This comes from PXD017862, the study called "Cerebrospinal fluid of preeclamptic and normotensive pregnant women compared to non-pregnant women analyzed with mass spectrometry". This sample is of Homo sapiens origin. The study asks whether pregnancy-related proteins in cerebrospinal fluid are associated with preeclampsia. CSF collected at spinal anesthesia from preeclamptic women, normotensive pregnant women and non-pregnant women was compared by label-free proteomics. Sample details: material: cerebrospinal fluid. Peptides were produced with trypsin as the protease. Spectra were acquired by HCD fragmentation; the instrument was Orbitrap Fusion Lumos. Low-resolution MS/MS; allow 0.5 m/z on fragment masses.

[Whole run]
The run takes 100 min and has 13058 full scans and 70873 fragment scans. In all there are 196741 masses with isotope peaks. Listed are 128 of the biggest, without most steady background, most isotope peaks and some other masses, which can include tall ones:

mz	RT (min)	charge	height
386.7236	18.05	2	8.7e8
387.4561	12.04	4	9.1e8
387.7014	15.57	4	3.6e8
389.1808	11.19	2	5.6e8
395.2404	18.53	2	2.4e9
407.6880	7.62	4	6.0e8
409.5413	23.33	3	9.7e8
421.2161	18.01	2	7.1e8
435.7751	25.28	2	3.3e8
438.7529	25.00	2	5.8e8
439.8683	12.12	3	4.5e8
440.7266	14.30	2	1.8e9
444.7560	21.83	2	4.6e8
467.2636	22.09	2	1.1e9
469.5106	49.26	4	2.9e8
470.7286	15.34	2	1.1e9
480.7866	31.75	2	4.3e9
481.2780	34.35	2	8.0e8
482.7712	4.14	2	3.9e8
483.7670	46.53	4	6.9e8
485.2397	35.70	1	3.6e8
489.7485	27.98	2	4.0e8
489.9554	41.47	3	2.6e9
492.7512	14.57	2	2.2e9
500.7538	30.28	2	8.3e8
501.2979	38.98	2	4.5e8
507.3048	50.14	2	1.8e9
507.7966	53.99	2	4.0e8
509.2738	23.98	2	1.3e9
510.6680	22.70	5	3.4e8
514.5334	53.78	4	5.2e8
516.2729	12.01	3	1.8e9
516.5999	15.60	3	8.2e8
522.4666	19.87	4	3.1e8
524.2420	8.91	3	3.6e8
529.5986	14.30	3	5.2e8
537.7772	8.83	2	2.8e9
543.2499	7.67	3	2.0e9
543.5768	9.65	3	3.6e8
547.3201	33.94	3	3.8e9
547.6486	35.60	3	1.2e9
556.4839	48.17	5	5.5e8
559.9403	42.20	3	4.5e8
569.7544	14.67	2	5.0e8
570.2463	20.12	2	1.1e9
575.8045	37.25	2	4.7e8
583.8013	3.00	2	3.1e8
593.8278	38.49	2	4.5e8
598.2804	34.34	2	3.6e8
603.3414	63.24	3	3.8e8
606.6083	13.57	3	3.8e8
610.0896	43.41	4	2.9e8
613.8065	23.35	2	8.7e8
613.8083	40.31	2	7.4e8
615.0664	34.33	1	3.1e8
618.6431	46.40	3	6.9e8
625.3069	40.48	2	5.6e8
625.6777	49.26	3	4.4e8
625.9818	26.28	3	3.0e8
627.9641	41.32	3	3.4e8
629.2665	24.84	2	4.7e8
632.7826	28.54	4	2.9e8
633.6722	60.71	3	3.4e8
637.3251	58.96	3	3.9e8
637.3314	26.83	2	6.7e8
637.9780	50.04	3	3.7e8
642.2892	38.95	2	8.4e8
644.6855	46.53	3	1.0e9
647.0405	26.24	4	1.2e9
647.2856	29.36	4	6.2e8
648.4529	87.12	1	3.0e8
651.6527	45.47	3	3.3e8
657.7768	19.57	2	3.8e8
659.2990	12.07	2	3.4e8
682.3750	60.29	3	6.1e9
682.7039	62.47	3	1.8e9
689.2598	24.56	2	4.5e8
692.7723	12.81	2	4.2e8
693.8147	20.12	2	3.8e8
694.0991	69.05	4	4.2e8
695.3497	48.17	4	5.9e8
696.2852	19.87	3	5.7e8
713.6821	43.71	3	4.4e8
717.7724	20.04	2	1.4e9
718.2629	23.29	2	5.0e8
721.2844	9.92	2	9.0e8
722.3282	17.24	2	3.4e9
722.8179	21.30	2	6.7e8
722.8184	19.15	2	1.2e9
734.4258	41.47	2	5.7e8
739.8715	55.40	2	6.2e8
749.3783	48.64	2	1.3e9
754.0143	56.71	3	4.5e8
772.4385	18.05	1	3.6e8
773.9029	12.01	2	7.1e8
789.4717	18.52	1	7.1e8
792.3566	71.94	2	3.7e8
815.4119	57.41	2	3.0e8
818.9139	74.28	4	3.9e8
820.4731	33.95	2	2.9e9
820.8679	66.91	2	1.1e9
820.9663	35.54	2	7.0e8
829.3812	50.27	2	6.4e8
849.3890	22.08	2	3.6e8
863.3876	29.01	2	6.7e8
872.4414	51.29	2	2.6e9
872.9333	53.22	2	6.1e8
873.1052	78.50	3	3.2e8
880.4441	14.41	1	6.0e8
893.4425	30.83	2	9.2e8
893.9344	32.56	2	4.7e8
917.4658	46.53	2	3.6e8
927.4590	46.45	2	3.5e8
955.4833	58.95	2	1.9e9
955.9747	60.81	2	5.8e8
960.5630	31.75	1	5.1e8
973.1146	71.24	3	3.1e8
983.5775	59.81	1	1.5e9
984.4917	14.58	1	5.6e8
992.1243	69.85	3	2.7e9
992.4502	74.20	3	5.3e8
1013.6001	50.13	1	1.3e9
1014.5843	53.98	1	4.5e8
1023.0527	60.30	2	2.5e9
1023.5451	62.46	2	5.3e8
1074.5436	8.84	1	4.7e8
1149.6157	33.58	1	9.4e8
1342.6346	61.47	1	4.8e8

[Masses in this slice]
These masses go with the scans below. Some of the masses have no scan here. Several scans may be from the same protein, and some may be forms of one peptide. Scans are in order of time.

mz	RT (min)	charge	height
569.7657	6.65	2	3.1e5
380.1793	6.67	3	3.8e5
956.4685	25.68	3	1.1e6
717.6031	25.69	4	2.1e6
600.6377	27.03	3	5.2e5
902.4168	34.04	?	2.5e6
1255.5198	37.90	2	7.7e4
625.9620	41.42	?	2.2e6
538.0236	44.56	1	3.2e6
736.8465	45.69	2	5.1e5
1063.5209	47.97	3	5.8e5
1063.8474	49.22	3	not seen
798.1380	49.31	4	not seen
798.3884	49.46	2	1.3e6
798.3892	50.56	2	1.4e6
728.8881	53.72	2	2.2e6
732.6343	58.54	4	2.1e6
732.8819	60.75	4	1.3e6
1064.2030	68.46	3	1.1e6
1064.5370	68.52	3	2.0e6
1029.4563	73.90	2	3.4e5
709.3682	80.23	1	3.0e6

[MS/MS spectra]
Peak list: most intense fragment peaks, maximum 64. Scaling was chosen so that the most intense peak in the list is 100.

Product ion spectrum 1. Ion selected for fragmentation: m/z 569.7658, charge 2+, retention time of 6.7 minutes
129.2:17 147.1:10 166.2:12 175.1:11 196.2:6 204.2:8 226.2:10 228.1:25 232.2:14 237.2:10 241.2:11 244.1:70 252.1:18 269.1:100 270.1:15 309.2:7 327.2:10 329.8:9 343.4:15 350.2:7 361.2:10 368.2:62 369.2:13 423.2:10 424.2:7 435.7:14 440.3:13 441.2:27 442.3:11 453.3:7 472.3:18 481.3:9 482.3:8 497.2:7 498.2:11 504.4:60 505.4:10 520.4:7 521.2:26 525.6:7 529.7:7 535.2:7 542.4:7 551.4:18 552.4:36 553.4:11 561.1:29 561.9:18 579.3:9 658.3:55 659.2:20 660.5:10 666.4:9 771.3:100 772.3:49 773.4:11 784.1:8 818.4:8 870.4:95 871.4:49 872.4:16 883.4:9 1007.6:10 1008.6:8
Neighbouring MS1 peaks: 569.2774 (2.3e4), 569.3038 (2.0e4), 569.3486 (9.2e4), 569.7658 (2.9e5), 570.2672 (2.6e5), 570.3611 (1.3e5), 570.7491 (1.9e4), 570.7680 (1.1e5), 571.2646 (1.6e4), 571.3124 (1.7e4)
Likeliest peptide: MHVLHC[+57.0215]Q[+0.9840]GR
Estimated confidence: 99%
Alternatives: none found
Source protein: Complement component C7 (C7, P10643)
Assigned peaks:
129.2 17 unassigned
147.1 10 unassigned
166.2 12 unassigned
175.1 11 y_1
196.2 6 unassigned
204.2 8 unassigned
226.2 10 unassigned
228.1 25 unassigned
232.2 14 y_2
237.2 10 unassigned
241.2 11 a_2 or b_4(2+)
244.1 70 unassigned
252.1 18 unassigned
269.1 100 b_2
270.1 15 unassigned
309.2 7 unassigned
327.2 10 unassigned
329.8 9 y_5(2+)
343.4 15 unassigned
350.2 7 b_3-H2O
361.2 10 y_3
368.2 62 b_3
369.2 13 b_3 M+1
423.2 10 unassigned
424.2 7 unassigned
435.7 14 y_7(2+)
440.3 13 unassigned
441.2 27 unassigned
442.3 11 unassigned
453.3 7 a_4
472.3 18 unassigned
481.3 9 b_4
482.3 8 unassigned
497.2 7 unassigned
498.2 11 unassigned
504.4 60 y_8(2+)
505.4 10 unassigned
520.4 7 unassigned
521.2 26 y_4
525.6 7 unassigned
529.7 7 unassigned
535.2 7 unassigned
542.4 7 unassigned
551.4 18 unassigned
552.4 36 unassigned
553.4 11 unassigned
561.1 29 p-H2O(2+)
561.9 18 unassigned
579.3 9 unassigned
658.3 55 y_5
659.2 20 y_5 M+1
660.5 10 unassigned
666.4 9 unassigned
771.3 100 y_6
772.3 49 y_6 M+1
773.4 11 unassigned
784.1 8 unassigned
818.4 8 unassigned
870.4 95 y_7
871.4 49 y_7 M+1
872.4 16 unassigned
883.4 9 unassigned
1007.6 10 y_8
1008.6 8 y_8 M+1

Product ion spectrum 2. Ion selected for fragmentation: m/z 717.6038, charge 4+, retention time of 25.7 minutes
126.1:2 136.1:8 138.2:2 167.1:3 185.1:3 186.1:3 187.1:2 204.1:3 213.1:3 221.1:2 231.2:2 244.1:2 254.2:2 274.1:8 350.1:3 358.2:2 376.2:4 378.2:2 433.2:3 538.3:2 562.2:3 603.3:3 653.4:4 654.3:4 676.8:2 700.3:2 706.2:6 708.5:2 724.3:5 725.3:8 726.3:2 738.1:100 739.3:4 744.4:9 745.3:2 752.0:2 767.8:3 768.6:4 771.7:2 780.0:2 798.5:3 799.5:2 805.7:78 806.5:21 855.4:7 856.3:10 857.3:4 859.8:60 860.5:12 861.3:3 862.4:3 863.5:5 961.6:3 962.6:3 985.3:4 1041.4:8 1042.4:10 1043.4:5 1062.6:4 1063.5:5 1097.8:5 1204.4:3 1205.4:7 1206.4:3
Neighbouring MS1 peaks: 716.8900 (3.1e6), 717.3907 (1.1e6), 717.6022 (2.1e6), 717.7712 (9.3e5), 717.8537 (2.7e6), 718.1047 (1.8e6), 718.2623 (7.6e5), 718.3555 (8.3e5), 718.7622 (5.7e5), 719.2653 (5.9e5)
Likeliest peptide: GQTAEGSIDHVYTGSGYRIRDSELQK
Estimated confidence: 90%
Alternatives: none found
Source protein: Ankyrin repeat domain-containing protein 20B (ANKRD20A8P, Q5CZ79)
Assigned peaks:
126.1 2 unassigned
136.1 8 Y immonium
138.2 2 unassigned
167.1 3 unassigned
185.1 3 unassigned
186.1 3 b_2
187.1 2 unassigned
204.1 3 unassigned
213.1 3 unassigned
221.1 2 unassigned
231.2 2 unassigned
244.1 2 unassigned
254.2 2 unassigned
274.1 8 unassigned
350.1 3 unassigned
358.2 2 b_4
376.2 4 unassigned
378.2 2 unassigned
433.2 3 unassigned
538.3 2 unassigned
562.2 3 unassigned
603.3 3 unassigned
653.4 4 unassigned
654.3 4 unassigned
676.8 2 unassigned
700.3 2 unassigned
706.2 6 unassigned
708.5 2 unassigned
724.3 5 unassigned
725.3 8 unassigned
726.3 2 unassigned
738.1 100 unassigned
739.3 4 unassigned
744.4 9 b_8
745.3 2 b_8 M+1
752.0 2 unassigned
767.8 3 unassigned
768.6 4 unassigned
771.7 2 unassigned
780.0 2 unassigned
798.5 3 unassigned
799.5 2 unassigned
805.7 78 y_14(2+)
806.5 21 unassigned
855.4 7 unassigned
856.3 10 unassigned
857.3 4 unassigned
859.8 60 unassigned
860.5 12 unassigned
861.3 3 unassigned
862.4 3 unassigned
863.5 5 unassigned
961.6 3 unassigned
962.6 3 unassigned
985.3 4 unassigned
1041.4 8 unassigned
1042.4 10 unassigned
1043.4 5 unassigned
1062.6 4 y_18(2+)
1063.5 5 unassigned
1097.8 5 unassigned
1204.4 3 unassigned
1205.4 7 unassigned
1206.4 3 unassigned

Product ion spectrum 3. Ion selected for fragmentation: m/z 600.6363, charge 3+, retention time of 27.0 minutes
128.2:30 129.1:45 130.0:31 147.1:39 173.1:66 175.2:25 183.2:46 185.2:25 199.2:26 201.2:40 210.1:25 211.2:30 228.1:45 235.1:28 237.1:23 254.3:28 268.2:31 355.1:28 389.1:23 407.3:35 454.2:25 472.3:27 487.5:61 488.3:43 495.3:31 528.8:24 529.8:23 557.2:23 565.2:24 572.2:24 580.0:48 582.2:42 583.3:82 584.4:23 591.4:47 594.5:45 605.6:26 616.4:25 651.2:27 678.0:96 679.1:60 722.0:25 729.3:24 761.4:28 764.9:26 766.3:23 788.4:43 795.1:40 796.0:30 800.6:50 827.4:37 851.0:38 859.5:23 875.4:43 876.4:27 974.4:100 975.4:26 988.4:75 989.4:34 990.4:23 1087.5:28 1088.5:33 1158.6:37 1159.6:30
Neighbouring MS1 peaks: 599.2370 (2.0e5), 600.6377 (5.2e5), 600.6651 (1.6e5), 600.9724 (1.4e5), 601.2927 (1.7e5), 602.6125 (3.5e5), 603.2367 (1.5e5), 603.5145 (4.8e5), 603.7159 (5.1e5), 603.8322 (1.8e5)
Likeliest peptide: VTASSPVAVLSGHSC[+57.0215]AQ[+0.9840]K
Estimated confidence: 95%
Alternatives: none found
Source protein: IgGFc-binding protein (FCGBP, Q9Y6R7)
Assigned peaks:
128.2 30 unassigned
129.1 45 unassigned
130.0 31 unassigned
147.1 39 y_1
173.1 66 a_2
175.2 25 unassigned
183.2 46 unassigned
185.2 25 unassigned
199.2 26 unassigned
201.2 40 b_2
210.1 25 unassigned
211.2 30 unassigned
228.1 45 unassigned
235.1 28 unassigned
237.1 23 unassigned
254.3 28 y_4(2+) or b_3-H2O
268.2 31 unassigned
355.1 28 unassigned
389.1 23 unassigned
407.3 35 unassigned
454.2 25 b_10-H2O(2+)
472.3 27 unassigned
487.5 61 unassigned
488.3 43 unassigned
495.3 31 unassigned
528.8 24 unassigned
529.8 23 unassigned
557.2 23 unassigned
565.2 24 unassigned
572.2 24 unassigned
580.0 48 y_11(2+)
582.2 42 unassigned
583.3 82 unassigned
584.4 23 unassigned
591.4 47 unassigned
594.5 45 unassigned
605.6 26 unassigned
616.4 25 unassigned
651.2 27 unassigned
678.0 96 y_13(2+)
679.1 60 unassigned
722.0 25 unassigned
729.3 24 unassigned
761.4 28 unassigned
764.9 26 y_15(2+)
766.3 23 unassigned
788.4 43 y_7
795.1 40 unassigned
796.0 30 unassigned
800.6 50 y_16(2+)
827.4 37 b_17(2+)
851.0 38 y_17(2+)
859.5 23 unassigned
875.4 43 y_8
876.4 27 y_8 M+1
974.4 100 unassigned
975.4 26 unassigned
988.4 75 y_9
989.4 34 y_9 M+1
990.4 23 unassigned
1087.5 28 y_10
1088.5 33 unassigned
1158.6 37 y_11
1159.6 30 y_11 M+1

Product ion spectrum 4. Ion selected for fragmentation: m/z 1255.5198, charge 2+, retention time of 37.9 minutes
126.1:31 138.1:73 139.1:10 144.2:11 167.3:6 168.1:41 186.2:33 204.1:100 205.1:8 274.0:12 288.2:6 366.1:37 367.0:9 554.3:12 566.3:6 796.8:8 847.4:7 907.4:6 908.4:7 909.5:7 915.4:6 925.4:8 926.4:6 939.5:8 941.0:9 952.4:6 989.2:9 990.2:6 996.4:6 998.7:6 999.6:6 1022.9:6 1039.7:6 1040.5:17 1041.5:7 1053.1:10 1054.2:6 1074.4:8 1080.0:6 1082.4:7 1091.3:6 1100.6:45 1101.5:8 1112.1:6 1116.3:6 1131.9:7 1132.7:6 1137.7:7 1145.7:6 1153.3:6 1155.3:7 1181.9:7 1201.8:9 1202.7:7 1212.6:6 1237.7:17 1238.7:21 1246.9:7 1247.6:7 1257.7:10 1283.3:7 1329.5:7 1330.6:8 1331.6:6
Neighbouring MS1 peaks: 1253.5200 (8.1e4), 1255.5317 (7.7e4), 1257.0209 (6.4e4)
Likeliest peptide: SC[+57.0215]VGETTESTQ[+0.9840]C[+57.0215]EDEELEHLR
Estimated confidence: 55%
Alternatives: none found
Source protein: Complement component C7 (C7, P10643), if the peptide is right
Assigned peaks:
126.1 31 unassigned
138.1 73 unassigned
139.1 10 unassigned
144.2 11 unassigned
167.3 6 unassigned
168.1 41 unassigned
186.2 33 unassigned
204.1 100 unassigned
205.1 8 unassigned
274.0 12 unassigned
288.2 6 y_2
366.1 37 unassigned
367.0 9 unassigned
554.3 12 y_4
566.3 6 unassigned
796.8 8 unassigned
847.4 7 unassigned
907.4 6 y_7-H2O
908.4 7 y_7-NH3
909.5 7 unassigned
915.4 6 unassigned
925.4 8 y_7
926.4 6 y_7 M+1
939.5 8 unassigned
941.0 9 unassigned
952.4 6 unassigned
989.2 9 y_16(2+)
990.2 6 unassigned
996.4 6 unassigned
998.7 6 unassigned
999.6 6 unassigned
1022.9 6 unassigned
1039.7 6 unassigned
1040.5 17 y_8
1041.5 7 y_8 M+1
1053.1 10 unassigned
1054.2 6 unassigned
1074.4 8 unassigned
1080.0 6 unassigned
1082.4 7 y_18(2+)
1091.3 6 unassigned
1100.6 45 unassigned
1101.5 8 unassigned
1112.1 6 unassigned
1116.3 6 unassigned
1131.9 7 unassigned
1132.7 6 unassigned
1137.7 7 unassigned
1145.7 6 unassigned
1153.3 6 unassigned
1155.3 7 unassigned
1181.9 7 unassigned
1201.8 9 unassigned
1202.7 7 unassigned
1212.6 6 unassigned
1237.7 17 unassigned
1238.7 21 unassigned
1246.9 7 unassigned
1247.6 7 unassigned
1257.7 10 unassigned
1283.3 7 unassigned
1329.5 7 y_10
1330.6 8 unassigned
1331.6 6 unassigned

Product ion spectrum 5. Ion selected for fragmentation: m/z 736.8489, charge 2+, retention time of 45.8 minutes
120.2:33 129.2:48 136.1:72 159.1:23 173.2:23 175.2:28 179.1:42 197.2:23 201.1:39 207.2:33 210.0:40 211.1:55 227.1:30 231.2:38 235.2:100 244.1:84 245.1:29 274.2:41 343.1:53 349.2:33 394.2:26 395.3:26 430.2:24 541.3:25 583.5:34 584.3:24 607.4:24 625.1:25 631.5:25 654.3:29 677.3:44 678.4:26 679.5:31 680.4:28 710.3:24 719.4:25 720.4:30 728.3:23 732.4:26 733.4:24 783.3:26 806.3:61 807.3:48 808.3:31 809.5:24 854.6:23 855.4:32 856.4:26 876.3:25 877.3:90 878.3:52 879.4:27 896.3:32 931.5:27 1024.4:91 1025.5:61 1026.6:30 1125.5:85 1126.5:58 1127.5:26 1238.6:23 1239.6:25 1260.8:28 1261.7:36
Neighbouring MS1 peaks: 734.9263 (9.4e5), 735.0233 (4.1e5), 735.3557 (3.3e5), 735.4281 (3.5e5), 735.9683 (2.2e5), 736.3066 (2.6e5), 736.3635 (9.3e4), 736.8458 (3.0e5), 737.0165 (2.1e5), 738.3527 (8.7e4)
Likeliest peptide: YALTFAEAQEACR
Estimated confidence: 99%
Alternatives: none found
Source protein: Neurocan core protein (NCAN, O14594)
Assigned peaks:
120.2 33 F immonium
129.2 48 unassigned
136.1 72 unassigned
159.1 23 unassigned
173.2 23 unassigned
175.2 28 y_1
179.1 42 unassigned
197.2 23 unassigned
201.1 39 unassigned
207.2 33 a_2
210.0 40 unassigned
211.1 55 unassigned
227.1 30 unassigned
231.2 38 unassigned
235.2 100 b_2
244.1 84 unassigned
245.1 29 unassigned
274.2 41 unassigned
343.1 53 unassigned
349.2 33 y_3
394.2 26 unassigned
395.3 26 unassigned
430.2 24 y_8-H2O(2+)
541.3 25 unassigned
583.5 34 unassigned
584.3 24 unassigned
607.4 24 unassigned
625.1 25 unassigned
631.5 25 unassigned
654.3 29 unassigned
677.3 44 y_6
678.4 26 y_6 M+1
679.5 31 unassigned
680.4 28 unassigned
710.3 24 unassigned
719.4 25 unassigned
720.4 30 unassigned
728.3 23 unassigned
732.4 26 unassigned
733.4 24 unassigned
783.3 26 unassigned
806.3 61 y_7
807.3 48 unassigned
808.3 31 unassigned
809.5 24 unassigned
854.6 23 unassigned
855.4 32 unassigned
856.4 26 unassigned
876.3 25 unassigned
877.3 90 y_8
878.3 52 y_8 M+1
879.4 27 unassigned
896.3 32 unassigned
931.5 27 unassigned
1024.4 91 y_9
1025.5 61 y_9 M+1
1026.6 30 unassigned
1125.5 85 y_10
1126.5 58 y_10 M+1
1127.5 26 unassigned
1238.6 23 y_11
1239.6 25 unassigned
1260.8 28 unassigned
1261.7 36 unassigned

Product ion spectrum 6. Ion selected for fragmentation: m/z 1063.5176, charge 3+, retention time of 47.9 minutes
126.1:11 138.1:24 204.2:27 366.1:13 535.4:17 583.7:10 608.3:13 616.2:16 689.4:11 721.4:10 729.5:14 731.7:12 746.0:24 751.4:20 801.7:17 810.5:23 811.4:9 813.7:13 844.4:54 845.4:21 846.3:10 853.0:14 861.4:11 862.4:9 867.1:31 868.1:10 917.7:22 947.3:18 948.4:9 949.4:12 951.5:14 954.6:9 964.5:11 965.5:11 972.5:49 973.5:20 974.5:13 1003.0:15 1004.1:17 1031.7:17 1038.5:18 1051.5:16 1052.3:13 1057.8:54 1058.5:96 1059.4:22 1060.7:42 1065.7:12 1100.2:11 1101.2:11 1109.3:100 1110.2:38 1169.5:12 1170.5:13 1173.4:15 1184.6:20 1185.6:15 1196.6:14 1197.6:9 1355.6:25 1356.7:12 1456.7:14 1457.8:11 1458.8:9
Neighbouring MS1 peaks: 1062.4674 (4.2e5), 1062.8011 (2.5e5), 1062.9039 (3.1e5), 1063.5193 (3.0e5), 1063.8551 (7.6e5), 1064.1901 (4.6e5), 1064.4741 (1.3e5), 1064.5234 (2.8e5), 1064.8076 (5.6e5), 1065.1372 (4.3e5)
Likeliest peptide: RPSC[+57.0215]DIDKPPPNIELTGNGYNELTGQFR
Estimated confidence: 99%
Alternatives: none found
Source protein: Complement component C7 (C7, P10643)
Assigned peaks:
126.1 11 unassigned
138.1 24 unassigned
204.2 27 unassigned
366.1 13 unassigned
535.4 17 b_9(2+)
583.7 10 unassigned
608.3 13 y_5
616.2 16 b_5
689.4 11 b_12(2+)
721.4 10 y_6
729.5 14 b_6
731.7 12 unassigned
746.0 24 b_13(2+)
751.4 20 unassigned
801.7 17 unassigned
810.5 23 b_14(2+)
811.4 9 unassigned
813.7 13 unassigned
844.4 54 b_7
845.4 21 b_7 M+1
846.3 10 unassigned
853.0 14 unassigned
861.4 11 b_23(3+)
862.4 9 unassigned
867.1 31 b_15(2+)
868.1 10 unassigned
917.7 22 b_16(2+)
947.3 18 unassigned
948.4 9 unassigned
949.4 12 unassigned
951.5 14 unassigned
954.6 9 b_8-H2O or y_17-H2O(2+)
964.5 11 y_8
965.5 11 unassigned
972.5 49 b_8
973.5 20 b_8 M+1
974.5 13 unassigned
1003.0 15 b_18(2+) or y_18-H2O(2+)
1004.1 17 unassigned
1031.7 17 b_19(2+)
1038.5 18 unassigned
1051.5 16 b_9-H2O or y_19-H2O(2+)
1052.3 13 unassigned
1057.8 54 p-H2O(3+)
1058.5 96 unassigned
1059.4 22 unassigned
1060.7 42 y_19(2+)
1065.7 12 unassigned
1100.2 11 unassigned
1101.2 11 unassigned
1109.3 100 y_20(2+)
1110.2 38 unassigned
1169.5 12 unassigned
1170.5 13 b_21(2+)
1173.4 15 y_21(2+)
1184.6 20 y_10
1185.6 15 y_10 M+1
1196.6 14 unassigned
1197.6 9 unassigned
1355.6 25 y_12
1356.7 12 y_12 M+1
1456.7 14 y_13
1457.8 11 y_13 M+1
1458.8 9 unassigned

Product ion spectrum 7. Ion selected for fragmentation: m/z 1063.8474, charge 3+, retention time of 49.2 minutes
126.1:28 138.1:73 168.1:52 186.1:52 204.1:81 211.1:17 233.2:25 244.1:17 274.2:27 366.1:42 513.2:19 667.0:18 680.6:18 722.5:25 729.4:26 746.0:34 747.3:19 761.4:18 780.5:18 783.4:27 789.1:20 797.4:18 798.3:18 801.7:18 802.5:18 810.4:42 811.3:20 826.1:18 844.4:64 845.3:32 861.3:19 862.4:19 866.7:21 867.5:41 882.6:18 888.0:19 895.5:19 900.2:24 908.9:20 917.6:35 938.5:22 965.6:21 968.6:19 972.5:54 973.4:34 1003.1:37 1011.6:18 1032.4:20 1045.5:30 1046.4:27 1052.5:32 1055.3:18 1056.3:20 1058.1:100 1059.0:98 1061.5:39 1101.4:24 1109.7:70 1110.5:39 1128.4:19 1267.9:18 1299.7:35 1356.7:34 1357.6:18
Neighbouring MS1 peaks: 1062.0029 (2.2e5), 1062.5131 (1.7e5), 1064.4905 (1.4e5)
Compared with scan 6, this peptide measures about 0.99 Da heavier. Shared peaks include scan 6's b_6, b_7, b_8, b_13(2+), b_14(2+), b_16(2+), b_23(3+) and y_20(2+).
Likeliest peptide: RPSC[+57.0215]DIDKPPPNIELTGNGYNELTGQ[+0.9840]FR
Estimated confidence: 75%
Alternatives: none found
Source protein: Complement component C7 (C7, P10643), if the peptide is right
Assigned peaks:
126.1 28 unassigned
138.1 73 unassigned
168.1 52 unassigned
186.1 52 unassigned
204.1 81 unassigned
211.1 17 unassigned
233.2 25 unassigned
244.1 17 unassigned
274.2 27 unassigned
366.1 42 unassigned
513.2 19 unassigned
667.0 18 unassigned
680.6 18 unassigned
722.5 25 y_6
729.4 26 b_6
746.0 34 b_13(2+)
747.3 19 unassigned
761.4 18 unassigned
780.5 18 b_21(3+)
783.4 27 unassigned
789.1 20 unassigned
797.4 18 unassigned
798.3 18 unassigned
801.7 18 unassigned
802.5 18 unassigned
810.4 42 b_14(2+)
811.3 20 unassigned
826.1 18 unassigned
844.4 64 b_7
845.3 32 b_7 M+1
861.3 19 b_23(3+)
862.4 19 unassigned
866.7 21 unassigned
867.5 41 unassigned
882.6 18 unassigned
888.0 19 unassigned
895.5 19 unassigned
900.2 24 unassigned
908.9 20 unassigned
917.6 35 b_16(2+)
938.5 22 unassigned
965.6 21 y_8
968.6 19 unassigned
972.5 54 b_8
973.4 34 b_8 M+1
1003.1 37 b_18(2+)
1011.6 18 unassigned
1032.4 20 unassigned
1045.5 30 unassigned
1046.4 27 unassigned
1052.5 32 unassigned
1055.3 18 unassigned
1056.3 20 unassigned
1058.1 100 p-H2O(3+)
1059.0 98 unassigned
1061.5 39 y_19(2+)
1101.4 24 unassigned
1109.7 70 y_20(2+)
1110.5 39 unassigned
1128.4 19 y_9
1267.9 18 unassigned
1299.7 35 y_11
1356.7 34 y_12
1357.6 18 y_12 M+1

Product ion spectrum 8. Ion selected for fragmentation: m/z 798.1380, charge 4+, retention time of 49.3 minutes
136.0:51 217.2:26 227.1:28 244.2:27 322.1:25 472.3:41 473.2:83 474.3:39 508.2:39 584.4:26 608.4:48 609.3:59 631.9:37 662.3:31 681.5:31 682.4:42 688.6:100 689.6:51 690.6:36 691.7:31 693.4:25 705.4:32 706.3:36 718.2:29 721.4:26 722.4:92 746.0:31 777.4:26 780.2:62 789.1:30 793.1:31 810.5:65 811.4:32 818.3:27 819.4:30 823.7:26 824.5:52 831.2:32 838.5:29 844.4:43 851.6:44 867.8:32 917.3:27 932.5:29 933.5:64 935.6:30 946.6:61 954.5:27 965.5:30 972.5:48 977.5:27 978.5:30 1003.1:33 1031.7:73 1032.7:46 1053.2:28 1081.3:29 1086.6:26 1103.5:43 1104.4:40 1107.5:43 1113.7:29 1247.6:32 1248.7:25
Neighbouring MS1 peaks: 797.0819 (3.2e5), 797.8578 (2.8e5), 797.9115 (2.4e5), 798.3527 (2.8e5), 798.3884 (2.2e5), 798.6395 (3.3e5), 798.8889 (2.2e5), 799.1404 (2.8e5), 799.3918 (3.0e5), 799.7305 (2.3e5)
Compared with scan 6, the neutral mass is about 0.99 Da heavier. Shared peaks include scan 6's b_7, b_8, b_13(2+), b_14(2+), b_16(2+) and b_19(2+).
Likeliest peptide: RPSC[+57.0215]DIDKPPPNIELTGNGYNELTGQ[+0.9840]FR
Estimated confidence: 95%
Alternatives: none found
Source protein: Complement component C7 (C7, P10643)
Assigned peaks:
136.0 51 Y immonium
217.2 26 unassigned
227.1 28 unassigned
244.2 27 unassigned
322.1 25 y_2
472.3 41 unassigned
473.2 83 unassigned
474.3 39 unassigned
508.2 39 y_4
584.4 26 unassigned
608.4 48 unassigned
609.3 59 y_5
631.9 37 unassigned
662.3 31 unassigned
681.5 31 unassigned
682.4 42 unassigned
688.6 100 unassigned
689.6 51 unassigned
690.6 36 unassigned
691.7 31 unassigned
693.4 25 unassigned
705.4 32 unassigned
706.3 36 unassigned
718.2 29 unassigned
721.4 26 unassigned
722.4 92 y_6
746.0 31 b_13(2+)
777.4 26 unassigned
780.2 62 unassigned
789.1 30 unassigned
793.1 31 unassigned
810.5 65 b_14(2+)
811.4 32 unassigned
818.3 27 unassigned
819.4 30 unassigned
823.7 26 b_22(3+)
824.5 52 unassigned
831.2 32 unassigned
838.5 29 unassigned
844.4 43 b_7
851.6 44 y_7
867.8 32 unassigned
917.3 27 b_16(2+)
932.5 29 unassigned
933.5 64 unassigned
935.6 30 unassigned
946.6 61 unassigned
954.5 27 b_8-H2O
965.5 30 y_8
972.5 48 b_8
977.5 27 unassigned
978.5 30 unassigned
1003.1 33 b_18(2+)
1031.7 73 b_19(2+)
1032.7 46 unassigned
1053.2 28 unassigned
1081.3 29 unassigned
1086.6 26 unassigned
1103.5 43 unassigned
1104.4 40 unassigned
1107.5 43 unassigned
1113.7 29 unassigned
1247.6 32 unassigned
1248.7 25 unassigned

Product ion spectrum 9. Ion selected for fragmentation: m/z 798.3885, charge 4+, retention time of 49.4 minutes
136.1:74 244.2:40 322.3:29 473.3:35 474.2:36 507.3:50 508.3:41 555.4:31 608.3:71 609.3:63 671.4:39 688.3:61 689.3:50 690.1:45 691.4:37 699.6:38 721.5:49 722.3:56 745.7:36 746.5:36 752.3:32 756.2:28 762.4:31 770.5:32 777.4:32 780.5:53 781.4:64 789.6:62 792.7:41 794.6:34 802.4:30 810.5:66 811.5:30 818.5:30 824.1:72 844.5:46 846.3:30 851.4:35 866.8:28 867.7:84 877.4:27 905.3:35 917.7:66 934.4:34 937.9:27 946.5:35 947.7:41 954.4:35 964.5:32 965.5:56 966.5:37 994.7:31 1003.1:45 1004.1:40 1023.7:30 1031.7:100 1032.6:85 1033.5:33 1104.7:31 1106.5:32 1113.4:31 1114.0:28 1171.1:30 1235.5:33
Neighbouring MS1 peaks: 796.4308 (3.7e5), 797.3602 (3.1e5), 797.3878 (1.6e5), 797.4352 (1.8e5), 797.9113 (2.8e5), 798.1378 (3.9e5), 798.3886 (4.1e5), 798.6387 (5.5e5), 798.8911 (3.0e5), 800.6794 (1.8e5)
Likeliest peptide: RPSC[+57.0215]DIDKPPPNIELTGNGYNELTGQ[+0.9840]FR picked at isotope +1
Estimated confidence: 65%
Alternatives: RPSC[+57.0215]DIDKPPPN[+0.9840]IELTGNGYNELTGQFR picked at isotope +1, probability 10%; RPSC[+57.0215]DIDKPPPN[+0.9840]IELTGN[+0.9840]GYNELTGQFR, probability 5%
Source protein: Complement component C7 (C7, P10643), if the peptide is right
Assigned peaks (first sequence):
136.1 74 Y immonium
244.2 40 unassigned
322.3 29 y_2
473.3 35 unassigned
474.2 36 unassigned
507.3 50 unassigned
508.3 41 y_4
555.4 31 unassigned
608.3 71 unassigned
609.3 63 y_5
671.4 39 unassigned
688.3 61 unassigned
689.3 50 unassigned
690.1 45 unassigned
691.4 37 unassigned
699.6 38 unassigned
721.5 49 unassigned
722.3 56 y_6
745.7 36 unassigned
746.5 36 unassigned
752.3 32 unassigned
756.2 28 unassigned
762.4 31 unassigned
770.5 32 unassigned
777.4 32 unassigned
780.5 53 unassigned
781.4 64 unassigned
789.6 62 unassigned
792.7 41 unassigned
794.6 34 unassigned
802.4 30 unassigned
810.5 66 b_14(2+)
811.5 30 unassigned
818.5 30 unassigned
824.1 72 unassigned
844.5 46 unassigned
846.3 30 unassigned
851.4 35 y_7
866.8 28 b_15(2+)
867.7 84 unassigned
877.4 27 unassigned
905.3 35 unassigned
917.7 66 b_16(2+)
934.4 34 unassigned
937.9 27 unassigned
946.5 35 unassigned
947.7 41 unassigned
954.4 35 b_8-H2O
964.5 32 y_17(2+)
965.5 56 y_8
966.5 37 y_8 M+1
994.7 31 unassigned
1003.1 45 b_18(2+)
1004.1 40 unassigned
1023.7 30 unassigned
1031.7 100 b_19(2+)
1032.6 85 unassigned
1033.5 33 unassigned
1104.7 31 unassigned
1106.5 32 unassigned
1113.4 31 b_20(2+)
1114.0 28 unassigned
1171.1 30 unassigned
1235.5 33 unassigned

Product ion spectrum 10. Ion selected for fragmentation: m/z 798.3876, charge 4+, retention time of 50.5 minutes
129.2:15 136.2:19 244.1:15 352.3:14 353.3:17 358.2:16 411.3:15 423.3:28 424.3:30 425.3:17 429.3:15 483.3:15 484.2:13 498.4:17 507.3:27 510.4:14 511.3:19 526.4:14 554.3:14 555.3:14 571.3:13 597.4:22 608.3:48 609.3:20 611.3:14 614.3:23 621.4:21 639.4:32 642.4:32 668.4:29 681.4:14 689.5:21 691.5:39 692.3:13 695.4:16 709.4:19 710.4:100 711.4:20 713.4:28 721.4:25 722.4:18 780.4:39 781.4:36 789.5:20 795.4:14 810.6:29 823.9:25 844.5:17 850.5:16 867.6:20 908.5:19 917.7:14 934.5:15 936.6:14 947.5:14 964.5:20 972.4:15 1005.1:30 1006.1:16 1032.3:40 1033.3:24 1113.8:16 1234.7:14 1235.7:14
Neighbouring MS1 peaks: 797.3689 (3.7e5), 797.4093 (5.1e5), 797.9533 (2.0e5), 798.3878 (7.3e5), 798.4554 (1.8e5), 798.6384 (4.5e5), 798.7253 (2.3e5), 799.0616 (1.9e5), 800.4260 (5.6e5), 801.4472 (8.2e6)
Likeliest peptide: RPSC[+57.0215]DIDKPPPNIELTGN[+0.9840]GYNELTGQFR picked at isotope +1
Estimated confidence: 85%
Alternatives: none found
Source protein: Complement component C7 (C7, P10643)
Assigned peaks:
129.2 15 a_1
136.2 19 Y immonium
244.1 15 unassigned
352.3 14 unassigned
353.3 17 unassigned
358.2 16 unassigned
411.3 15 unassigned
423.3 28 unassigned
424.3 30 unassigned
425.3 17 unassigned
429.3 15 unassigned
483.3 15 unassigned
484.2 13 unassigned
498.4 17 unassigned
507.3 27 y_4
510.4 14 unassigned
511.3 19 unassigned
526.4 14 unassigned
554.3 14 unassigned
555.3 14 unassigned
571.3 13 unassigned
597.4 22 unassigned
608.3 48 y_5
609.3 20 y_5 M+1
611.3 14 unassigned
614.3 23 unassigned
621.4 21 unassigned
639.4 32 unassigned
642.4 32 unassigned
668.4 29 unassigned
681.4 14 unassigned
689.5 21 b_12(2+)
691.5 39 unassigned
692.3 13 unassigned
695.4 16 unassigned
709.4 19 unassigned
710.4 100 unassigned
711.4 20 unassigned
713.4 28 unassigned
721.4 25 y_6
722.4 18 unassigned
780.4 39 unassigned
781.4 36 unassigned
789.5 20 unassigned
795.4 14 unassigned
810.6 29 b_14(2+)
823.9 25 b_22(3+)
844.5 17 b_7
850.5 16 y_7 or y_15(2+)
867.6 20 unassigned
908.5 19 unassigned
917.7 14 b_16(2+)
934.5 15 unassigned
936.6 14 unassigned
947.5 14 y_8-NH3
964.5 20 y_8
972.4 15 b_8
1005.1 30 unassigned
1006.1 16 unassigned
1032.3 40 b_19(2+)
1033.3 24 unassigned
1113.8 16 b_20(2+)
1234.7 14 unassigned
1235.7 14 unassigned

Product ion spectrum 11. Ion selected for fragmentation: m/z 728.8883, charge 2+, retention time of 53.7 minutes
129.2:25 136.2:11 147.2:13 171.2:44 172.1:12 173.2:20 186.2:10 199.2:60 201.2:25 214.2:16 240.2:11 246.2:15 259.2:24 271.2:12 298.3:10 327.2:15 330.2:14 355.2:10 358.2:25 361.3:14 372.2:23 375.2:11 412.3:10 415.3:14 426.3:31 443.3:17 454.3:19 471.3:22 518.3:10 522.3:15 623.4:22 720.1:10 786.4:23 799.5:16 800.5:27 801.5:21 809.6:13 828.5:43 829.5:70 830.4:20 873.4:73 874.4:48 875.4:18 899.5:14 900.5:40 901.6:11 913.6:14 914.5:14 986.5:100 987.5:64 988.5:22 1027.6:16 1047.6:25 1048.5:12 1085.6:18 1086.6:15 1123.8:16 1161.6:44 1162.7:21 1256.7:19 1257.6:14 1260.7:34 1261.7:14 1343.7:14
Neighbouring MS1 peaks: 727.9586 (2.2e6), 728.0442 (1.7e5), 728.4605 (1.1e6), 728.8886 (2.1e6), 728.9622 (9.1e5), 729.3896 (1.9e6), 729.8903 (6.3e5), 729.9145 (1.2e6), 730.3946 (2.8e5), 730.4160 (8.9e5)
Likeliest peptide: LSGNVLSYTFQ[+0.9840]VK
Estimated confidence: 99%
Alternatives: none found
Source protein: Complement component C7 (C7, P10643)
Assigned peaks:
129.2 25 unassigned
136.2 11 Y immonium
147.2 13 y_1
171.2 44 unassigned
172.1 12 unassigned
173.2 20 a_2
186.2 10 unassigned
199.2 60 unassigned
201.2 25 b_2
214.2 16 unassigned
240.2 11 b_3-H2O
246.2 15 y_2
259.2 24 unassigned
271.2 12 unassigned
298.3 10 unassigned
327.2 15 unassigned
330.2 14 unassigned
355.2 10 b_4-NH3
358.2 25 y_3-NH3
361.3 14 unassigned
372.2 23 b_4
375.2 11 y_3
412.3 10 unassigned
415.3 14 unassigned
426.3 31 unassigned
443.3 17 a_5
454.3 19 b_5-NH3
471.3 22 b_5
518.3 10 unassigned
522.3 15 y_4
623.4 22 y_5
720.1 10 p-H2O(2+)
786.4 23 y_6
799.5 16 unassigned
800.5 27 unassigned
801.5 21 unassigned
809.6 13 unassigned
828.5 43 unassigned
829.5 70 unassigned
830.4 20 unassigned
873.4 73 y_7
874.4 48 y_7 M+1
875.4 18 unassigned
899.5 14 unassigned
900.5 40 unassigned
901.6 11 unassigned
913.6 14 unassigned
914.5 14 unassigned
986.5 100 y_8
987.5 64 y_8 M+1
988.5 22 unassigned
1027.6 16 unassigned
1047.6 25 unassigned
1048.5 12 unassigned
1085.6 18 y_9
1086.6 15 y_9 M+1
1123.8 16 unassigned
1161.6 44 unassigned
1162.7 21 unassigned
1256.7 19 y_11
1257.6 14 y_11 M+1
1260.7 34 unassigned
1261.7 14 unassigned
1343.7 14 y_12

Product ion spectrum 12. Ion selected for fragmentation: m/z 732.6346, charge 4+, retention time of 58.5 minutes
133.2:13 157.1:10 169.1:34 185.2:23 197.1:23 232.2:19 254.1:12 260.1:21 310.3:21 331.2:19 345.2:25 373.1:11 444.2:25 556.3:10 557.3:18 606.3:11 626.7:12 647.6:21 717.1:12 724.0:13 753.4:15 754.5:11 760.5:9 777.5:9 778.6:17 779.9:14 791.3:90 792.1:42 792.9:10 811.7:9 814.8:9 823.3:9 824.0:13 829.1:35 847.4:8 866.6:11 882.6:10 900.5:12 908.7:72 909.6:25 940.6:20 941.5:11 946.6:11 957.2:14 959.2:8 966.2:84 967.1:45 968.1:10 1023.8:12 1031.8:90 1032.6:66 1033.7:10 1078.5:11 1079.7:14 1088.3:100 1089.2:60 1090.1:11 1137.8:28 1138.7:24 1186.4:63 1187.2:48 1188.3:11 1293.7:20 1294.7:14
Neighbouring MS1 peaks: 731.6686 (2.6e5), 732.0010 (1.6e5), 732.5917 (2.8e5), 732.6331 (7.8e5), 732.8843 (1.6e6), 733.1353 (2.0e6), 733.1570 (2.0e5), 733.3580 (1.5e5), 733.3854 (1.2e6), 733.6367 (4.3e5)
Likeliest peptide: IAC[+57.0215]VLPVLMDGIQSHPQKPFYTVGEK
Estimated confidence: 90%
Alternatives: none found
Source protein: Complement component C7 (C7, P10643)
Assigned peaks:
133.2 13 unassigned
157.1 10 a_2
169.1 34 unassigned
185.2 23 b_2
197.1 23 unassigned
232.2 19 unassigned
254.1 12 unassigned
260.1 21 unassigned
310.3 21 unassigned
331.2 19 unassigned
345.2 25 b_3
373.1 11 unassigned
444.2 25 b_4
556.3 10 unassigned
557.3 18 b_5
606.3 11 y_16(3+)
626.7 12 unassigned
647.6 21 y_11(2+)
717.1 12 unassigned
724.0 13 unassigned
753.4 15 b_7
754.5 11 unassigned
760.5 9 unassigned
777.5 9 unassigned
778.6 17 unassigned
779.9 14 unassigned
791.3 90 y_21(3+)
792.1 42 unassigned
792.9 10 unassigned
811.7 9 unassigned
814.8 9 unassigned
823.3 9 unassigned
824.0 13 unassigned
829.1 35 y_22(3+)
847.4 8 unassigned
866.6 11 b_8 or b_16(2+)
882.6 10 unassigned
900.5 12 unassigned
908.7 72 y_16(2+)
909.6 25 unassigned
940.6 20 y_8
941.5 11 y_8 M+1
946.6 11 unassigned
957.2 14 unassigned
959.2 8 unassigned
966.2 84 y_17(2+)
967.1 45 unassigned
968.1 10 unassigned
1023.8 12 unassigned
1031.8 90 y_18(2+)
1032.6 66 unassigned
1033.7 10 unassigned
1078.5 11 unassigned
1079.7 14 unassigned
1088.3 100 y_19(2+)
1089.2 60 unassigned
1090.1 11 unassigned
1137.8 28 y_20(2+)
1138.7 24 unassigned
1186.4 63 y_21(2+)
1187.2 48 unassigned
1188.3 11 unassigned
1293.7 20 y_11
1294.7 14 y_11 M+1

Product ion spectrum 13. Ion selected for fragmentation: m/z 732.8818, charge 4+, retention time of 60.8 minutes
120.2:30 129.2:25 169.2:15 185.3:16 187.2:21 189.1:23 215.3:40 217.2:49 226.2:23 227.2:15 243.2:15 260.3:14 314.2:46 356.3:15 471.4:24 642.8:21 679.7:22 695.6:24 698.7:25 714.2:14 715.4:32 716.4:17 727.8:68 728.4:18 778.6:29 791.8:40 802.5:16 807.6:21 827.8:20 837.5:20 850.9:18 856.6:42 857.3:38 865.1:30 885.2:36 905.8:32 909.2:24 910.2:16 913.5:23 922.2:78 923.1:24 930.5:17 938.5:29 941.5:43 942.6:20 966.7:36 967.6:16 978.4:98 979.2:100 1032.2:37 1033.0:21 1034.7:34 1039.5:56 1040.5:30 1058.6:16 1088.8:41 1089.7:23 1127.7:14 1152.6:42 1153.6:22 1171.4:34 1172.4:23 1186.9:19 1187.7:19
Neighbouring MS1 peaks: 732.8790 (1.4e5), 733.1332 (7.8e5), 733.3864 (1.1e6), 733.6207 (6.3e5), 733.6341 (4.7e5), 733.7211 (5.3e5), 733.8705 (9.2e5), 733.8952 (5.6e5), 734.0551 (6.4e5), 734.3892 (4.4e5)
Likeliest peptide: no reliable match

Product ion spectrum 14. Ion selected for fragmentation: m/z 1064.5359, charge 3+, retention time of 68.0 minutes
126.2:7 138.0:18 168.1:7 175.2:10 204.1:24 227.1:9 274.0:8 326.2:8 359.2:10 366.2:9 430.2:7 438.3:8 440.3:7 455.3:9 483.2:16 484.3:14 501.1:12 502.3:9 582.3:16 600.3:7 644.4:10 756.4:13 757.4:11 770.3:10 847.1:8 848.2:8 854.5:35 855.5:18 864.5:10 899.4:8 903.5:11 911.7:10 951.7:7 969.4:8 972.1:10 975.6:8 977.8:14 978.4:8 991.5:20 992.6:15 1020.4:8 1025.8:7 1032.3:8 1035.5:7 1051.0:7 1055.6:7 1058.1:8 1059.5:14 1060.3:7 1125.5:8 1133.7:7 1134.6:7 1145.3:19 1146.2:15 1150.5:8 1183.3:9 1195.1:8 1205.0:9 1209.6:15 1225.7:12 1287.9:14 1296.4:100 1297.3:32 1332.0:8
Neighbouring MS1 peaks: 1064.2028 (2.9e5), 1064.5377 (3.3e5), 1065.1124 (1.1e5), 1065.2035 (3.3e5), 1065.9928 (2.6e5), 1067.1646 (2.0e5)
Likeliest peptide: GTEAAAVPEVELSDQPEN[+0.9840]TFLHPIIQIDR picked at isotope +1
Estimated confidence: 55%
Alternatives: GTEAAAVPEVELSDQ[+0.9840]PENTFLHPIIQIDR picked at isotope +1, probability 35%
Source protein: Thyroxine-binding globulin (SERPINA7, P05543)
Assigned peaks (first sequence):
126.2 7 unassigned
138.0 18 unassigned
168.1 7 unassigned
175.2 10 y_1
204.1 24 unassigned
227.1 9 unassigned
274.0 8 unassigned
326.2 8 unassigned
359.2 10 b_4
366.2 9 unassigned
430.2 7 b_5
438.3 8 unassigned
440.3 7 unassigned
455.3 9 unassigned
483.2 16 b_6-H2O
484.3 14 unassigned
501.1 12 b_6
502.3 9 unassigned
582.3 16 b_7-H2O
600.3 7 b_7
644.4 10 y_5
756.4 13 unassigned
757.4 11 unassigned
770.3 10 unassigned
847.1 8 unassigned
848.2 8 unassigned
854.5 35 y_7
855.5 18 y_7 M+1
864.5 10 y_22(3+)
899.4 8 unassigned
903.5 11 unassigned
911.7 10 y_15(2+)
951.7 7 unassigned
969.4 8 y_16(2+)
972.1 10 unassigned
975.6 8 unassigned
977.8 14 unassigned
978.4 8 unassigned
991.5 20 y_8
992.6 15 y_8 M+1
1020.4 8 unassigned
1025.8 7 unassigned
1032.3 8 unassigned
1035.5 7 unassigned
1051.0 7 unassigned
1055.6 7 unassigned
1058.1 8 unassigned
1059.5 14 unassigned
1060.3 7 unassigned
1125.5 8 unassigned
1133.7 7 y_19(2+)
1134.6 7 unassigned
1145.3 19 unassigned
1146.2 15 unassigned
1150.5 8 unassigned
1183.3 9 y_20(2+)
1195.1 8 unassigned
1205.0 9 unassigned
1209.6 15 unassigned
1225.7 12 unassigned
1287.9 14 unassigned
1296.4 100 y_22(2+)
1297.3 32 unassigned
1332.0 8 unassigned

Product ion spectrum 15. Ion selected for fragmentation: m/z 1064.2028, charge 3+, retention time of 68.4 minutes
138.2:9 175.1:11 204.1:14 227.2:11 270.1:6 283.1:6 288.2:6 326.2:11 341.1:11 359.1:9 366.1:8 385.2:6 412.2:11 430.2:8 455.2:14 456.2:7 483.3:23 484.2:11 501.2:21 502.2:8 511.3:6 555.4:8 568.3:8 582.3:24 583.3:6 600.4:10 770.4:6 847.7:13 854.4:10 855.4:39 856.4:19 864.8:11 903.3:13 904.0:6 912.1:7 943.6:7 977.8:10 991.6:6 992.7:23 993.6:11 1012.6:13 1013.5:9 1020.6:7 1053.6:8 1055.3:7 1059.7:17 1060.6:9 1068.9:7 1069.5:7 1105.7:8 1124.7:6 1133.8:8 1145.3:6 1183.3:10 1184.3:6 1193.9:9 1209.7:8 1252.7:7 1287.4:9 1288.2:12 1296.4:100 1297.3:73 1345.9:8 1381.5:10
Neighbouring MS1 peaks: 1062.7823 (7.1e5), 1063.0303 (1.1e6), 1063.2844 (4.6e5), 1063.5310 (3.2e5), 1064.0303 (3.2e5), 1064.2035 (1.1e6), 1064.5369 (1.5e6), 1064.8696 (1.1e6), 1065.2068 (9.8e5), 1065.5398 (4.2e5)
Likeliest peptide: GTEAAAVPEVELSDQPENTFLHPIIQ[+0.9840]IDR
Estimated confidence: 90%
Alternatives: none found
Source protein: Thyroxine-binding globulin (SERPINA7, P05543)
Assigned peaks:
138.2 9 unassigned
175.1 11 y_1
204.1 14 unassigned
227.2 11 unassigned
270.1 6 b_3-H2O
283.1 6 unassigned
288.2 6 b_3
326.2 11 unassigned
341.1 11 b_4-H2O
359.1 9 b_4
366.1 8 unassigned
385.2 6 y_3-H2O
412.2 11 b_5-H2O
430.2 8 b_5
455.2 14 unassigned
456.2 7 unassigned
483.3 23 b_6-H2O
484.2 11 unassigned
501.2 21 b_6
502.2 8 b_6 M+1
511.3 6 unassigned
555.4 8 unassigned
568.3 8 unassigned
582.3 24 b_7-H2O
583.3 6 b_7-H2O M+1
600.4 10 b_7
770.4 6 unassigned
847.7 13 y_14(2+)
854.4 10 unassigned
855.4 39 y_7
856.4 19 y_7 M+1
864.8 11 y_22(3+)
903.3 13 unassigned
904.0 6 unassigned
912.1 7 unassigned
943.6 7 unassigned
977.8 10 unassigned
991.6 6 unassigned
992.7 23 y_8
993.6 11 y_8 M+1
1012.6 13 y_17(2+)
1013.5 9 unassigned
1020.6 7 unassigned
1053.6 8 unassigned
1055.3 7 unassigned
1059.7 17 unassigned
1060.6 9 unassigned
1068.9 7 unassigned
1069.5 7 y_18(2+)
1105.7 8 y_9
1124.7 6 y_19-H2O(2+)
1133.8 8 y_19(2+)
1145.3 6 unassigned
1183.3 10 y_20(2+)
1184.3 6 unassigned
1193.9 9 unassigned
1209.7 8 unassigned
1252.7 7 y_10
1287.4 9 y_22-H2O(2+)
1288.2 12 unassigned
1296.4 100 y_22(2+)
1297.3 73 unassigned
1345.9 8 y_23(2+)
1381.5 10 y_24(2+)

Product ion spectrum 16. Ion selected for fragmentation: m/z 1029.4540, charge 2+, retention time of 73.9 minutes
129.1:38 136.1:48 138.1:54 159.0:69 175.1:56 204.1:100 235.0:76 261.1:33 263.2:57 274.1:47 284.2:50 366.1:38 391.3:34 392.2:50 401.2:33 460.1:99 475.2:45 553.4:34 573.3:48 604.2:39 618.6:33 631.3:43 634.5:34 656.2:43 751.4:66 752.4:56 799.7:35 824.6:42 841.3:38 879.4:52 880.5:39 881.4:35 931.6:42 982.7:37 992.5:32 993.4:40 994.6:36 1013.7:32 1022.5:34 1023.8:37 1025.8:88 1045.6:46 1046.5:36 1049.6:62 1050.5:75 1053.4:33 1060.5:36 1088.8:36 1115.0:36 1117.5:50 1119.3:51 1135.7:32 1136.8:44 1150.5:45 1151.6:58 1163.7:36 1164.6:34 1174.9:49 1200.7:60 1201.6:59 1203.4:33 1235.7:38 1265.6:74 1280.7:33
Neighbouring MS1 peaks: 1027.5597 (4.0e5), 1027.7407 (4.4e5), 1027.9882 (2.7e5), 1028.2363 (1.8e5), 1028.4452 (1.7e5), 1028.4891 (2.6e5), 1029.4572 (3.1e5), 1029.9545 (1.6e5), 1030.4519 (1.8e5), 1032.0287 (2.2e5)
Likeliest peptide: DFQWTDN[+0.9840]TGLQFENWR
Estimated confidence: 55%
Alternatives: DFQWTDNTGLQ[+0.9840]FENWR, probability 25%; DFQ[+0.9840]WTDNTGLQFENWR, probability 15%
Localization is not certain.
Source protein: Neurocan core protein (NCAN, O14594)
Assigned peaks (first sequence):
129.1 38 unassigned
136.1 48 unassigned
138.1 54 unassigned
159.0 69 W immonium
175.1 56 y_1
204.1 100 unassigned
235.0 76 a_2
261.1 33 unassigned
263.2 57 b_2
274.1 47 unassigned
284.2 50 unassigned
366.1 38 unassigned
391.3 34 b_3
392.2 50 unassigned
401.2 33 unassigned
460.1 99 unassigned
475.2 45 y_3
553.4 34 unassigned
573.3 48 unassigned
604.2 39 y_4
618.6 33 unassigned
631.3 43 unassigned
634.5 34 unassigned
656.2 43 unassigned
751.4 66 y_5
752.4 56 unassigned
799.7 35 unassigned
824.6 42 unassigned
841.3 38 unassigned
879.4 52 y_6
880.5 39 unassigned
881.4 35 unassigned
931.6 42 unassigned
982.7 37 unassigned
992.5 32 y_7
993.4 40 unassigned
994.6 36 unassigned
1013.7 32 unassigned
1022.5 34 unassigned
1023.8 37 unassigned
1025.8 88 unassigned
1045.6 46 unassigned
1046.5 36 unassigned
1049.6 62 y_8
1050.5 75 unassigned
1053.4 33 unassigned
1060.5 36 unassigned
1088.8 36 unassigned
1115.0 36 unassigned
1117.5 50 unassigned
1119.3 51 unassigned
1135.7 32 unassigned
1136.8 44 unassigned
1150.5 45 y_9
1151.6 58 unassigned
1163.7 36 unassigned
1164.6 34 unassigned
1174.9 49 unassigned
1200.7 60 unassigned
1201.6 59 unassigned
1203.4 33 unassigned
1235.7 38 unassigned
1265.6 74 y_10
1280.7 33 unassigned

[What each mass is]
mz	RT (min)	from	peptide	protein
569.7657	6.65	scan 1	MHVLHC[+57.0215]Q[+0.9840]GR	C7
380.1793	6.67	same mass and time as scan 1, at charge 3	MHVLHC[+57.0215]Q[+0.9840]GR	C7
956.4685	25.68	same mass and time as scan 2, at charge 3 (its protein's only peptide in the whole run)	GQTAEGSIDHVYTGSGYRIRDSELQK	ANKRD20A8P (rests on one peptide)
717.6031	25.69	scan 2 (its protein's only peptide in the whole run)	GQTAEGSIDHVYTGSGYRIRDSELQK	ANKRD20A8P (rests on one peptide)
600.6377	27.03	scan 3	VTASSPVAVLSGHSC[+57.0215]AQ[+0.9840]K	FCGBP
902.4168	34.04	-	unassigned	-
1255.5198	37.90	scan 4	SC[+57.0215]VGETTESTQ[+0.9840]C[+57.0215]EDEELEHLR (uncertain)	C7, if the peptide is right
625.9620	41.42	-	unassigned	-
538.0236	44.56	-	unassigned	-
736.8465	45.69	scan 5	YALTFAEAQEACR	NCAN
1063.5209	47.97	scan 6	RPSC[+57.0215]DIDKPPPNIELTGNGYNELTGQFR	C7
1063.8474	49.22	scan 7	RPSC[+57.0215]DIDKPPPNIELTGNGYNELTGQ[+0.9840]FR (uncertain)	C7, if the peptide is right
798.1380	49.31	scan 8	RPSC[+57.0215]DIDKPPPNIELTGNGYNELTGQ[+0.9840]FR	C7
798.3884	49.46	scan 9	RPSC[+57.0215]DIDKPPPNIELTGNGYNELTGQ[+0.9840]FR picked at isotope +1 (uncertain)	C7, if the peptide is right
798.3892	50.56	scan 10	RPSC[+57.0215]DIDKPPPNIELTGN[+0.9840]GYNELTGQFR picked at isotope +1	C7
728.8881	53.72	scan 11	LSGNVLSYTFQ[+0.9840]VK	C7
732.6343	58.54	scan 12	IAC[+57.0215]VLPVLMDGIQSHPQKPFYTVGEK	C7
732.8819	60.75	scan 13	unassigned	-
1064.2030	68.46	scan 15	GTEAAAVPEVELSDQPENTFLHPIIQ[+0.9840]IDR	SERPINA7
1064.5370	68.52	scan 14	GTEAAAVPEVELSDQPEN[+0.9840]TFLHPIIQIDR picked at isotope +1 (uncertain)	SERPINA7
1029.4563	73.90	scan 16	DFQWTDN[+0.9840]TGLQFENWR (site uncertain)	NCAN
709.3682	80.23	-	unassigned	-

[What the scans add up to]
- Scans 1, 6, 8, 10, 11 and 12: 4 peptides of Complement component C7 (C7, P10643). These scans cover residues 125-152, 179-191, 629-654 and 745-753 of its 843 residues. Scans 4, 7 and 9 may belong here too.
- Scans 5 and 16: 2 peptides of Neurocan core protein (NCAN, O14594). These scans cover residues 171-183 and 1155-1170 of its 1321 residues.